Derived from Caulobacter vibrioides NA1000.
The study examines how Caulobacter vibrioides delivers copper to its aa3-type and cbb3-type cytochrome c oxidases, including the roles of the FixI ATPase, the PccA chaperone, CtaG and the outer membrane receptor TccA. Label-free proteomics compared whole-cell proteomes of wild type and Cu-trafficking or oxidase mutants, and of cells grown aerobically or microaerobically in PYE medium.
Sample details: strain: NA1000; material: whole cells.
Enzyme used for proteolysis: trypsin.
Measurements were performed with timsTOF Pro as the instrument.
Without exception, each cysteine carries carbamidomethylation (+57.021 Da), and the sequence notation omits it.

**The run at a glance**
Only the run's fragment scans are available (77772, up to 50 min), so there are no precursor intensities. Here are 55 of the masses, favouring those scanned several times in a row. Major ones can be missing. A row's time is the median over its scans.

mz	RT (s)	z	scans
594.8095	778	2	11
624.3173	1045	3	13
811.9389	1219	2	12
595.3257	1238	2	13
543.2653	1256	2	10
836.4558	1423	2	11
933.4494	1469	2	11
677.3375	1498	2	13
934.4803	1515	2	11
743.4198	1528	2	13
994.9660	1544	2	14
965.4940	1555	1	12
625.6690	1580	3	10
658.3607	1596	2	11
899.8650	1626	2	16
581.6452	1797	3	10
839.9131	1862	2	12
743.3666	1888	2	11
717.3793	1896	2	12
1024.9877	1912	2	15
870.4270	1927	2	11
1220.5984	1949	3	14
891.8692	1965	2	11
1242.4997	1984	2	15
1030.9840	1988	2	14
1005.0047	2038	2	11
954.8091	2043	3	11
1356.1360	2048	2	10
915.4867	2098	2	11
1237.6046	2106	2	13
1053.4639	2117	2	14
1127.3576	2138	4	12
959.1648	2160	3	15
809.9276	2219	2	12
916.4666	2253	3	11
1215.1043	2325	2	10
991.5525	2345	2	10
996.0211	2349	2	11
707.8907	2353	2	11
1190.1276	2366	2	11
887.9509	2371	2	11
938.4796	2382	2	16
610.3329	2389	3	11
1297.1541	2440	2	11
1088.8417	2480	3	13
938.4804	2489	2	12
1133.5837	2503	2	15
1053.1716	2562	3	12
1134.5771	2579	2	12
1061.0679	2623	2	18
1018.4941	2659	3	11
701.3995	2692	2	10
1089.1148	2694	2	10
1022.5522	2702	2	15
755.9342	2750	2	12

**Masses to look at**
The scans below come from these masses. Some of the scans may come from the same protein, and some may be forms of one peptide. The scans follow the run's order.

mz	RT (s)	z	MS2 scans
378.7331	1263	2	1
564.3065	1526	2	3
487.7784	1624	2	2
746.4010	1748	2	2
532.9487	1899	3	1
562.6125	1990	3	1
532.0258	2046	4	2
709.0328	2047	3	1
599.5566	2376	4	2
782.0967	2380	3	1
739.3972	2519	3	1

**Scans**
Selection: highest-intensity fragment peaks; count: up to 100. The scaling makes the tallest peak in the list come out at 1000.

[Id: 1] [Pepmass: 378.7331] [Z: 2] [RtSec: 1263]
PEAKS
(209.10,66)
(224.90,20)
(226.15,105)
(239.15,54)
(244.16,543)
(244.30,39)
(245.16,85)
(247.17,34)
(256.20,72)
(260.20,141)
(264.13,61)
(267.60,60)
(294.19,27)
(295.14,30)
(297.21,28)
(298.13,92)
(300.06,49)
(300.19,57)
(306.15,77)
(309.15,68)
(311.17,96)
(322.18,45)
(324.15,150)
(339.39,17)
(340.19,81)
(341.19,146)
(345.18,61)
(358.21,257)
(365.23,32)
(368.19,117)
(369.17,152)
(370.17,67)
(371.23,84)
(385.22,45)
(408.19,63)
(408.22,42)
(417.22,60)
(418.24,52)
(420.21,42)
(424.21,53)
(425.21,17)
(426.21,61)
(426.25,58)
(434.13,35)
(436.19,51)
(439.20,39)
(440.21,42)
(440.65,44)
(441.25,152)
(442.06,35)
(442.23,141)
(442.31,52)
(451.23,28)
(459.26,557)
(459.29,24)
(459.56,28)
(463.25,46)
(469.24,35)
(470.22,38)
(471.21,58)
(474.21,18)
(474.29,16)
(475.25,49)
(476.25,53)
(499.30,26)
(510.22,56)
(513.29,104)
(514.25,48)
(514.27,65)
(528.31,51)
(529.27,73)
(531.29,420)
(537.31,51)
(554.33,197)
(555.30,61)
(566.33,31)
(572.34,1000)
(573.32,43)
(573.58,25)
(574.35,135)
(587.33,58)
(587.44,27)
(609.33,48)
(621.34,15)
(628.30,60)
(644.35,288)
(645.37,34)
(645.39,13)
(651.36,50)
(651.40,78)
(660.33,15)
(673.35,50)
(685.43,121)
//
Matched peaks:
572.34,y5
459.26,y4
244.16,y2
358.21,y3
554.33,y5-18
441.25,y4-18
341.19,y3-17
442.23,y4-17
685.43,y6
226.15,y2-18
555.30,y5-17
Match: ALLTNPK - very high

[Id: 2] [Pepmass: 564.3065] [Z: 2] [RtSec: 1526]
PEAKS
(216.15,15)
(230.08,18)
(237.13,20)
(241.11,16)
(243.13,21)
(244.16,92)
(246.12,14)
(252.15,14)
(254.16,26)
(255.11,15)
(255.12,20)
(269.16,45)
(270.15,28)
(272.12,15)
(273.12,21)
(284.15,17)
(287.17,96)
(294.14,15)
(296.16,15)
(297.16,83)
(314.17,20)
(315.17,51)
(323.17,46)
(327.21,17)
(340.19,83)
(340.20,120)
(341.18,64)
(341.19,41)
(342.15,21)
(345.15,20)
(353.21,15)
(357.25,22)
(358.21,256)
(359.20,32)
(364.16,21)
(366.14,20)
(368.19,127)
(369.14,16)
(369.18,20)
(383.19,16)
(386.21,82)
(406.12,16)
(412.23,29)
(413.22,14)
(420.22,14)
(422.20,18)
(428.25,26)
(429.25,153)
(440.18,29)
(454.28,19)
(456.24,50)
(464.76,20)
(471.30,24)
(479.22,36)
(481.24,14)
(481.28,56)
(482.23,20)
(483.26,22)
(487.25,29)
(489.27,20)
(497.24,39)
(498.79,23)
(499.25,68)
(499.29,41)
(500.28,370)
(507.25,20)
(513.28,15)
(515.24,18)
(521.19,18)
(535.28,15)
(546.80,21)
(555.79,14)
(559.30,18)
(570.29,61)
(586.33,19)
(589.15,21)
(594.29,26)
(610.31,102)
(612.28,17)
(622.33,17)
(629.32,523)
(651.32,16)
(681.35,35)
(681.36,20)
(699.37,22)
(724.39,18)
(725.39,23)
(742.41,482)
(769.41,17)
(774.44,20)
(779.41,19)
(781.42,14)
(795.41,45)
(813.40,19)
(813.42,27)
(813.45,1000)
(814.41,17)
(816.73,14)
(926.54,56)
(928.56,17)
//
Matched peaks:
813.45,y8
629.32,y6
742.41,y7
500.28,y5
358.21,y3
429.25,y4
368.19,b5-18
610.31,b7-18
287.17,a4
244.16,y2
297.16,b4-18
386.21,b5
341.18,y3-17
926.54,y9
481.28,b6-18
315.17,b4
499.29,b6
412.23,y4-17
725.39,y7-17
483.26,y5-17
699.37,b8
681.36,b8-18
314.17,internal-ALE
724.39,y7-18
296.16,internal-ALE-18
555.79,precursor-17(2+)
Match: GGSIALEAANPK - very high

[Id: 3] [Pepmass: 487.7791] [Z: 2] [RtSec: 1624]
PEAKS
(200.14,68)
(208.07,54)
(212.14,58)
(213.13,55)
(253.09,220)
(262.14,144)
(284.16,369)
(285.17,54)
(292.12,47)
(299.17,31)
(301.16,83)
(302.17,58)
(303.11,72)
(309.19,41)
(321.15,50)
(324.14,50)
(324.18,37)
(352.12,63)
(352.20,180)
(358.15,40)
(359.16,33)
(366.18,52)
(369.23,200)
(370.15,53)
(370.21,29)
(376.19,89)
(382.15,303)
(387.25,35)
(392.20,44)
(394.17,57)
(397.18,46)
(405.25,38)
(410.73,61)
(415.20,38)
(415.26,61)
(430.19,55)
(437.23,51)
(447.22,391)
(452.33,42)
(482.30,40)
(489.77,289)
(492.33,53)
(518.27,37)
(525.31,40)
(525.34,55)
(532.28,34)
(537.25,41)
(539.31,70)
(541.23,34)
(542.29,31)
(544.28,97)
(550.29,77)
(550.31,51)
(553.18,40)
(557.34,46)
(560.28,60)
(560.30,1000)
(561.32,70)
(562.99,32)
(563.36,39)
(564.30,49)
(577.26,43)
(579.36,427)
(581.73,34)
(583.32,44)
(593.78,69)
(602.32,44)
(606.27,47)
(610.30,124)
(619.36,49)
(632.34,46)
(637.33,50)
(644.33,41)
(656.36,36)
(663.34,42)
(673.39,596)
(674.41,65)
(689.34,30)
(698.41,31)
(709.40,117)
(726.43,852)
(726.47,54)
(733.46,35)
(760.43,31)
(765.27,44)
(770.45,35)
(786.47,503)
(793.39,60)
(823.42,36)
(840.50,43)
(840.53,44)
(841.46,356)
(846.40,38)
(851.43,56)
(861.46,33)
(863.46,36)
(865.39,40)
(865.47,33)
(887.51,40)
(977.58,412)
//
Matched peaks:
560.30,y5
673.39,y6
786.47,y7
447.22,y4
284.16,b3-18
262.14,y2
376.19,y3
415.26,b4
302.17,b3
430.19,y4-17
887.51,y8
656.36,y6-17
359.16,y3-17
299.17,internal-LAN
542.29,y5-18
Match: STLILANDK - very high

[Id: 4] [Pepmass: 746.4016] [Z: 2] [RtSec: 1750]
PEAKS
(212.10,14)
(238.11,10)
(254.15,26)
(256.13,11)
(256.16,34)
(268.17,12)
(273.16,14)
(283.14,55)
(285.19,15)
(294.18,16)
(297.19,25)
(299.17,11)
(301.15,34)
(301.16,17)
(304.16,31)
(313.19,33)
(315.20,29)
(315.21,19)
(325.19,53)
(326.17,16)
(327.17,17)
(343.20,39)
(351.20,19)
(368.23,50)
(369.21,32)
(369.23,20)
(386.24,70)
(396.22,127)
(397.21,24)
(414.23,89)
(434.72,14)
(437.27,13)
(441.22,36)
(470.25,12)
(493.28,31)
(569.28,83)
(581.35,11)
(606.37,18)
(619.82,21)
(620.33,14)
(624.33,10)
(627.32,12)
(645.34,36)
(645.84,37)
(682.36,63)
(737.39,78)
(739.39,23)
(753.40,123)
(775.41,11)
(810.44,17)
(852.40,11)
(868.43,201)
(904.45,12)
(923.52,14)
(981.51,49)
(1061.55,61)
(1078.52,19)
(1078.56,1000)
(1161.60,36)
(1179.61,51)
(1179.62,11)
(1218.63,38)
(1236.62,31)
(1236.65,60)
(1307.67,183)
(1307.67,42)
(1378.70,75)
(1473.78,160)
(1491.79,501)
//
Matched peaks:
1078.56,y9
1491.79,precursor
868.43,y7
1307.67,y12
396.22,b5-18
753.40,y6
414.23,b5
569.28,y4
737.39,precursor-18(2+)
1378.70,y13
386.24,a5
682.36,y5
1061.55,y9-17
1179.61,y10
981.51,y8
1218.63,y11-18
645.84,y12-18(2+)+i
441.22,y3
1161.60,y10-18
645.34,y12-18(2+)
301.15,internal-AAGT
256.16,b3
313.19,b4
369.21,internal-GTPI
493.28,b6-18
1236.62,y11
304.16,y2
397.21,internal-PIDA
739.39,b8
810.44,b9
326.17,internal-PID
285.19,a4
434.72,y7(2+)
923.52,b10
256.13,internal-GTP
Match: IAAGTPIDAIQHER - very high

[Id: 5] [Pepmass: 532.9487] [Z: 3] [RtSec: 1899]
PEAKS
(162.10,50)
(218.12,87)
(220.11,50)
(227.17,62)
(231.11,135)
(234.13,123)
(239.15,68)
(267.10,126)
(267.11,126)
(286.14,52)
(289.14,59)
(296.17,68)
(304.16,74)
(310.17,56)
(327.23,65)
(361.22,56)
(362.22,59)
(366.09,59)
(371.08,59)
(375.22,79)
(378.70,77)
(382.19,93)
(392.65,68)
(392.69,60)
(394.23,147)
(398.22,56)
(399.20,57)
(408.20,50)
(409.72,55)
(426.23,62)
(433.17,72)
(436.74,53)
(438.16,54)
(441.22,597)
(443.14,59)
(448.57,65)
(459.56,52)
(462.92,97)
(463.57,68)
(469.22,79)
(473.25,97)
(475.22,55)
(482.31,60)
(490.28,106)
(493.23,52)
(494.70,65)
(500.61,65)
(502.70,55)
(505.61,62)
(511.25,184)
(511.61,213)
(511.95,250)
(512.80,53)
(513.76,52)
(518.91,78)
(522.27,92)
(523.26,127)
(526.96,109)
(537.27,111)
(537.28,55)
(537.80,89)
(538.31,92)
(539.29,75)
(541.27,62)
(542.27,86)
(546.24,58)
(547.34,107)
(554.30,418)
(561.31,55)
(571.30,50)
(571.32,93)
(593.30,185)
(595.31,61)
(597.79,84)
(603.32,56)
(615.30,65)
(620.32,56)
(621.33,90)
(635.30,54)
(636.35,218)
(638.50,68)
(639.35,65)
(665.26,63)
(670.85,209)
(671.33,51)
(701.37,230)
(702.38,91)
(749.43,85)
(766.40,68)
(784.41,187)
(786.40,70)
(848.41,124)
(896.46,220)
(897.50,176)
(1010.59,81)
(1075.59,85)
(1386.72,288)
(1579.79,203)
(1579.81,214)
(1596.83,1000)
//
Matched peaks:
1596.83,precursor
441.22,y3
554.30,y4
701.37,y5
896.46,b7
636.35,b5
670.85,y10(2+)
784.41,y6-64
593.30,y9-18(2+)
523.26,b4
848.41,y6
526.96,precursor-18(3+)
522.27,b8(2+)
537.80,y8(2+)
749.43,b6
375.22,b6(2+)
304.16,y2
239.15,b2-18
310.17,b5-17(2+)
398.22,internal-FIH
537.28,y4-17
513.76,b8-17(2+)
408.20,internal-LM[+15.9949]F
Match: KQHELLM[+15.9949]FIHER - very high

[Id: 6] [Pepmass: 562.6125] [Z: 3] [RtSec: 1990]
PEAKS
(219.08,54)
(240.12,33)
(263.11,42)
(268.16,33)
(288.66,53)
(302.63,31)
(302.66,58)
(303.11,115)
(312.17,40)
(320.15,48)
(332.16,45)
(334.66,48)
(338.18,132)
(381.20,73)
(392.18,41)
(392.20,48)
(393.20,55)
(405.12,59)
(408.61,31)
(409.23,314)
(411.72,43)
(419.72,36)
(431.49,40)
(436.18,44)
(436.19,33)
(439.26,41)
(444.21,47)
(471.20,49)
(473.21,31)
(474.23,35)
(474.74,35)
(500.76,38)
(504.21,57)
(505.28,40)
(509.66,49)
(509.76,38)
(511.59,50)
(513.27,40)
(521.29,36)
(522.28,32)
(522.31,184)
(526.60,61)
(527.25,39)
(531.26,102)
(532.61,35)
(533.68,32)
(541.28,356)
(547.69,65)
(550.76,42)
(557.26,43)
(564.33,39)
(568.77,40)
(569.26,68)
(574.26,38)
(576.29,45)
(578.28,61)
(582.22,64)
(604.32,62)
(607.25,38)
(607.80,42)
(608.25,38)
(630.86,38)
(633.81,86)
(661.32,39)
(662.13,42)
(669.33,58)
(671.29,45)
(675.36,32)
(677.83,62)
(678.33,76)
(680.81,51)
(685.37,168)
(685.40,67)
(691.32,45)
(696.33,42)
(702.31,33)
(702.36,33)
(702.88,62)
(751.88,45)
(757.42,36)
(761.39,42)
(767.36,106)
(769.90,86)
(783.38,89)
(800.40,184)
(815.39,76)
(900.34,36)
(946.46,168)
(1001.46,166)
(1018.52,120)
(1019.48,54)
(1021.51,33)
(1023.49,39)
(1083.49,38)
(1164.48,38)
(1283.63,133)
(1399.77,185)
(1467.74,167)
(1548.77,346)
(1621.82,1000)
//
Matched peaks:
541.28,precursor-64(3+)
409.23,y3
522.31,y4
800.40,y6
685.37,y5
1467.74,y12
1001.46,b9
1283.63,y10
1018.52,y8
531.26,b5
783.38,y6-17
633.81,y10-17(2+)
769.90,y13(2+)
678.33,y11(2+)+i
604.32,b6-64
677.83,y11(2+)
578.28,y9(2+)
669.33,y11-17(2+)
219.08,b2
334.66,b6(2+)
392.20,y3-17
332.16,b3
761.39,y13-17(2+)
392.18,internal-DYL
312.17,y2
505.28,y4-17
500.76,y8-18(2+)
509.76,y8(2+)
574.26,b10-17(2+)
268.16,b3-64
Match: M[+15.9949]ALAQHAFDYLPHR - very high

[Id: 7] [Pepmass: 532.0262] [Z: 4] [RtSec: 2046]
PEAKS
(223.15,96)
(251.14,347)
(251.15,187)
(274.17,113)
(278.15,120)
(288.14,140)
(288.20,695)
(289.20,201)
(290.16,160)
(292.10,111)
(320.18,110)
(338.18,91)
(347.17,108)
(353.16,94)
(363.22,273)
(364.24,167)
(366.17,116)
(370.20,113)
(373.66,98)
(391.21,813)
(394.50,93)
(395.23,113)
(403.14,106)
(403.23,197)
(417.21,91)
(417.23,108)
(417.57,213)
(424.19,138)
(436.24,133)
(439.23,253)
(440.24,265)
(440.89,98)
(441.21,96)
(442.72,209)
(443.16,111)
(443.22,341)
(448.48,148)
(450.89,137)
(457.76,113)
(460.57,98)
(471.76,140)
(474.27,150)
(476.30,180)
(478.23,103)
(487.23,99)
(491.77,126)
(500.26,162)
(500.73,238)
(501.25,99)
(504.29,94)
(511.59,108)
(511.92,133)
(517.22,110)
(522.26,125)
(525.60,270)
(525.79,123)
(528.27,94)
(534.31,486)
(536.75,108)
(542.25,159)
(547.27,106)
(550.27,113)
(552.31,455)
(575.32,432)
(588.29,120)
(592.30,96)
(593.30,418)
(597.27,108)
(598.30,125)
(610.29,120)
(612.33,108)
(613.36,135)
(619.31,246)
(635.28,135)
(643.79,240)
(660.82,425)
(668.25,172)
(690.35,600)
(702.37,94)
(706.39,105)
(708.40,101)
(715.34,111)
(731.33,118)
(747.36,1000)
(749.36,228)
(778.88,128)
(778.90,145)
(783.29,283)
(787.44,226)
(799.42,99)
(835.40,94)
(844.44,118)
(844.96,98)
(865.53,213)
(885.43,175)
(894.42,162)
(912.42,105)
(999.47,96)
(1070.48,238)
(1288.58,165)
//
Matched peaks:
747.36,y7
391.21,internal-PGVH
288.20,y2
690.35,y6
552.31,b5
575.32,y5
660.82,y12(2+)
439.23,b4
1070.48,y10
787.44,b8-18
442.72,y8(2+)
403.23,y3
364.24,internal-IHL
474.27,y4
471.76,b9(2+)
778.88,y15-17(2+)
274.17,a3
612.33,b12-18(2+)
403.14,internal-DTAD
706.39,b7
478.23,y9(2+)
440.89,y12(3+)
592.30,y11(2+)
835.40,y16-17(2+)
Match: TSIHLPGVHIDAHGDTADIR - very high

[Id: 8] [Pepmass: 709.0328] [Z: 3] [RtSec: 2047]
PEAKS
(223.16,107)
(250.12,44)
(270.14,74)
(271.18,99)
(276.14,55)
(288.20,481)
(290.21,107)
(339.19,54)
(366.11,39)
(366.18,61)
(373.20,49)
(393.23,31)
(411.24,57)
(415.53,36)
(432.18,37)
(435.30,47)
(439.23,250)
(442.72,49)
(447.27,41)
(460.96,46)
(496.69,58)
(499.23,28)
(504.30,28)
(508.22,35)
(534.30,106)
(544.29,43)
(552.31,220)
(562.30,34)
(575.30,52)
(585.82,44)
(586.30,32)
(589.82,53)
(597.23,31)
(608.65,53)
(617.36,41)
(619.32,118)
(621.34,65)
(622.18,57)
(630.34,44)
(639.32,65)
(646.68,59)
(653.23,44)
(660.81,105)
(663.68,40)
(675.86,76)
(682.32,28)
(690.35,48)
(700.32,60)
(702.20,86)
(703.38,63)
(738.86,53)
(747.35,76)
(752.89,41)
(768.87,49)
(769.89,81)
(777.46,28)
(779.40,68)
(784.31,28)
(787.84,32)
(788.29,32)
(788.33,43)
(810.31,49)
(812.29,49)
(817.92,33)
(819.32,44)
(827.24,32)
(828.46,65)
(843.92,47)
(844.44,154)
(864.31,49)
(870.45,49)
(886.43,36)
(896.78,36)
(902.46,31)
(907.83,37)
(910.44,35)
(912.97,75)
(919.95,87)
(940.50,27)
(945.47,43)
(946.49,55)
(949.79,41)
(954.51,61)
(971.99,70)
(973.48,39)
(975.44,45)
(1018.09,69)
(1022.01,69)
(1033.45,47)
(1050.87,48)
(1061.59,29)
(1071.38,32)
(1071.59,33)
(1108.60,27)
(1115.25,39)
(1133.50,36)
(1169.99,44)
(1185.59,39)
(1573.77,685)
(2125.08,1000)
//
Same neutral mass as scan 7, in a different charge state and at about the same time. Recurring here: that scan's b4, b5, y2, y6, y7, y8(2+) and y12(2+).
Matched peaks:
2125.08,precursor
1573.77,y15
288.20,y2
439.23,b4
552.31,b5
619.32,internal-PGVHID
534.30,b5-18
660.81,y12(2+)
271.18,y2-17
747.35,y7
621.34,b12(2+)
411.24,a4
608.65,y17(3+)
738.86,y14(2+)
442.72,y8(2+)
690.35,y6
843.92,y16(2+)
585.82,b11(2+)
910.44,b18-18(2+)
Match: TSIHLPGVHIDAHGDTADIR - high

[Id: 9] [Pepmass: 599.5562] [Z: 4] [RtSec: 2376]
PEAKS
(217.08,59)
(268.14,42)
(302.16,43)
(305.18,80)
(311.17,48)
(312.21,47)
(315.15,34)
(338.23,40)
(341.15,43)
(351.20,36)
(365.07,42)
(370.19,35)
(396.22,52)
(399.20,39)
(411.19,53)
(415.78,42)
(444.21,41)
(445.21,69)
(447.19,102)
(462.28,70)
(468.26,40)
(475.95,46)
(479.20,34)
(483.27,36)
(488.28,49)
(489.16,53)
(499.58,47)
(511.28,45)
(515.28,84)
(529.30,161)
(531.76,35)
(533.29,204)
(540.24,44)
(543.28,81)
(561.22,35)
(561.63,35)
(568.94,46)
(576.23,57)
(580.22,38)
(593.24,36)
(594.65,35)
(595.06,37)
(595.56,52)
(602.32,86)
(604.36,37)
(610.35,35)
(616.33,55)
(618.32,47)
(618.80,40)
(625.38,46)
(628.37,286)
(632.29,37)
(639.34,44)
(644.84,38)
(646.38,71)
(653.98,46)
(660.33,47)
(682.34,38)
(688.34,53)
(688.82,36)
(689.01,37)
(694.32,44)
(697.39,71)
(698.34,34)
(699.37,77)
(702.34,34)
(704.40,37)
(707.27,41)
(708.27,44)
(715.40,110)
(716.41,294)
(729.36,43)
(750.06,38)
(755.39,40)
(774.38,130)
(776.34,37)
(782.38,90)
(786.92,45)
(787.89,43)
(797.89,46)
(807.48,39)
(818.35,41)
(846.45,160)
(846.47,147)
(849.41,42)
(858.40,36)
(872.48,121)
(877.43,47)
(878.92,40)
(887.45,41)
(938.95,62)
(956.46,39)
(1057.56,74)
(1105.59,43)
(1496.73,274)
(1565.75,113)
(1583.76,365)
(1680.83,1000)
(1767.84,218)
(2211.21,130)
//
Matched peaks:
1680.83,y15
1583.76,y14
628.37,b6
1496.73,y13
1767.84,y16
533.29,y5
529.30,b5
846.45,y8
1565.75,y14-18
715.40,b7
515.28,y5-18
305.18,y3
646.38,y6
697.39,b7-18
576.23,internal-PSFDE
499.58,y13(3+)
511.28,b5-18
1105.59,y10
707.27,internal-PSFDEM
595.06,precursor-18(4+)
610.35,b6-18
Match: IKETGVSPSFDEMKEALDLASK - high

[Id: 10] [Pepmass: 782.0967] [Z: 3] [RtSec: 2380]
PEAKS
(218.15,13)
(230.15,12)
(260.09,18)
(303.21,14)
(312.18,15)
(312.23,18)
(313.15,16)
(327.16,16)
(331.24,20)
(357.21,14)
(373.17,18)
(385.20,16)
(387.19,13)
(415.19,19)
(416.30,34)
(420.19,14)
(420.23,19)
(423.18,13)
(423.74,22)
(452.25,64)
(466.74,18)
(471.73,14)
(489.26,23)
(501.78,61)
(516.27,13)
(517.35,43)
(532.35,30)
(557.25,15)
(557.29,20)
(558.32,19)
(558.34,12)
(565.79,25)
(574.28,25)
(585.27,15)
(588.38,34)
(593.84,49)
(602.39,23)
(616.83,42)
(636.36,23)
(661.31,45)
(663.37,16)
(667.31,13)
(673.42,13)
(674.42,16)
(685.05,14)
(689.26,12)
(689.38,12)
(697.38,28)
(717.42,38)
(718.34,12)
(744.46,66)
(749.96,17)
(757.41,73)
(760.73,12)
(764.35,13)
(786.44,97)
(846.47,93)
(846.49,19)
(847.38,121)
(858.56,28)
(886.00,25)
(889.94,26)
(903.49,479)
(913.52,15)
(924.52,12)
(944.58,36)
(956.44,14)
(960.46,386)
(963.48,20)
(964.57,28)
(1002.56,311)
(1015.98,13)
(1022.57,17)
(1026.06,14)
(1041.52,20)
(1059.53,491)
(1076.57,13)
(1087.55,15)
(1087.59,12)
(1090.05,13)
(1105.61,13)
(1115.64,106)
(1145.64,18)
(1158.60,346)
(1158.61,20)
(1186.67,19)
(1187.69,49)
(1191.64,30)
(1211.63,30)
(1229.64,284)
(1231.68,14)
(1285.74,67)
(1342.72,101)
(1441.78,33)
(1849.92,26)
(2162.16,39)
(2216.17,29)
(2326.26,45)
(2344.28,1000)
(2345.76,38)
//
Matched peaks:
2344.28,precursor
1059.53,b11
903.49,y8
960.46,b10
1158.60,b12
1002.56,y9
1229.64,b13
847.38,b9
1115.64,y10
1342.72,b14
846.47,y7
1285.74,y12
452.25,y8(2+)
501.78,y9(2+)
593.84,y11(2+)
661.31,b7
517.35,y4
717.42,y6
416.30,y3
588.38,y5
1441.78,b15
1211.63,b13-18
2216.17,y22
574.28,b6
886.00,y17(2+)
423.74,y7(2+)
1041.52,b11-18
1186.67,y11
558.32,y10(2+)
415.19,b9-18(2+)
312.23,internal-IVV
1022.57,y20(2+)
557.25,b6-17
471.73,b10-18(2+)
303.21,y2
1076.57,b22-18(2+)
718.34,b8
Match: KGDTATSGEIVVALVGEEATLKR - very high

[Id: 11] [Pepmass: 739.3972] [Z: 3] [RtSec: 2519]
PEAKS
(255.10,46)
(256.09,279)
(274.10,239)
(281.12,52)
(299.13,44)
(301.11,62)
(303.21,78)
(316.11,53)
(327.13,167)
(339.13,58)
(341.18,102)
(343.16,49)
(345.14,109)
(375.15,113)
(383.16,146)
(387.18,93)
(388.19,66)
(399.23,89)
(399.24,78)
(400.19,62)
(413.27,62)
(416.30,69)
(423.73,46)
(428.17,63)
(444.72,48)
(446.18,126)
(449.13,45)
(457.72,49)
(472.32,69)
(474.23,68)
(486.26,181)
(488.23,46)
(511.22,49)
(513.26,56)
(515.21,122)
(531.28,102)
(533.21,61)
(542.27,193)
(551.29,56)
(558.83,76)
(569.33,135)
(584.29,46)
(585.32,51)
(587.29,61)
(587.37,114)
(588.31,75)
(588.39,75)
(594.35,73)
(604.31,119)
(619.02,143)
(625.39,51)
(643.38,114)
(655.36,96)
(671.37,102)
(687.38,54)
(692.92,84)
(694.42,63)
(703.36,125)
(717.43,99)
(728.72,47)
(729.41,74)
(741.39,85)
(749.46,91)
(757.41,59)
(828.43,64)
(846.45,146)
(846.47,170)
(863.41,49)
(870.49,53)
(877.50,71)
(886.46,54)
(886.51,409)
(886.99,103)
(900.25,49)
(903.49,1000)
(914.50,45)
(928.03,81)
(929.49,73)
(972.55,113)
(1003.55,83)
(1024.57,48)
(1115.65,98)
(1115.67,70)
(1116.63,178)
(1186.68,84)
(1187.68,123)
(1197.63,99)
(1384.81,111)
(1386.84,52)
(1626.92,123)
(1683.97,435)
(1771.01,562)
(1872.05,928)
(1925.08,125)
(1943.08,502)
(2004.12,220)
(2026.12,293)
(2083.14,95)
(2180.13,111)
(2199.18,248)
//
Against scan 10, this peptide measures about 128.10 Da lighter. Recurring here: scan 10's y3, y5, y6, y7, y7(2+), y8, y10 and y11. Shifted by that mass: that scan's b6 to 446.18 (b5 here), b7 to 533.21 (b6 here).
Matched peaks:
903.49,y8
1872.05,y18
1771.01,y17
1943.08,y19
1683.97,y16
2026.12,y20-18
256.09,b3-18
274.10,b3
846.47,y7
327.13,b4-18
446.18,b5
1925.08,y19-18
1187.68,y11+i
1626.92,y15
515.21,b6-18
643.38,y12(2+)
375.15,internal-TSGE
1384.81,y13
345.14,b4
717.43,y6
1115.65,y10
749.46,y14(2+)
399.23,internal-GEIV
692.92,y13(2+)
1186.68,y11
928.03,y18-17(2+)
303.21,y2
588.39,y5
877.50,y17-17(2+)
416.30,y3
428.17,b5-18
533.21,b6
886.46,y8-17
585.32,y11-17(2+)
423.73,y7(2+)
Match: GDTATSGEIVVALVGEEATLKR - very high

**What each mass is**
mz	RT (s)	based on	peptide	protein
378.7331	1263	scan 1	ALLTNPK	Ribonuclease D (A0A0H3CFR3)
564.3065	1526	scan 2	GGSIALEAANPK	lexA
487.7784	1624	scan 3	STLILANDK	Exported protein (A0A0H3C6U0)
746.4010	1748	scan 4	IAAGTPIDAIQHER	lexA
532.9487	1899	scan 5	KQHELLM[+15.9949]FIHER	lexA
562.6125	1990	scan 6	M[+15.9949]ALAQHAFDYLPHR	Ribonuclease D (A0A0H3CFR3)
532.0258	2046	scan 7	TSIHLPGVHIDAHGDTADIR	Exported protein (A0A0H3C6U0)
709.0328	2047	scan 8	TSIHLPGVHIDAHGDTADIR	Exported protein (A0A0H3C6U0)
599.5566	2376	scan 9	IKETGVSPSFDEMKEALDLASK	lexA
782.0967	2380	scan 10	KGDTATSGEIVVALVGEEATLKR	lexA
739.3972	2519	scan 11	GDTATSGEIVVALVGEEATLKR	lexA

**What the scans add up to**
- Scans 1 and 6: 2 peptides of Ribonuclease D (CCNA_03717, A0A0H3CFR3). These scans cover residues 66-72 and 175-188 of its 205 residues.
- Scans 2, 4, 5, 9, 10 and 11: 6 peptides of LexA repressor (lexA, Q9A724). These scans cover residues 5-38, 118-131, 171-193 and 198-209 of its 234 residues.
- Scans 3, 7 and 8: 2 peptides of Exported protein (CCNA_01521, A0A0H3C6U0). These scans cover residues 127-146 and 212-220 of its 271 residues.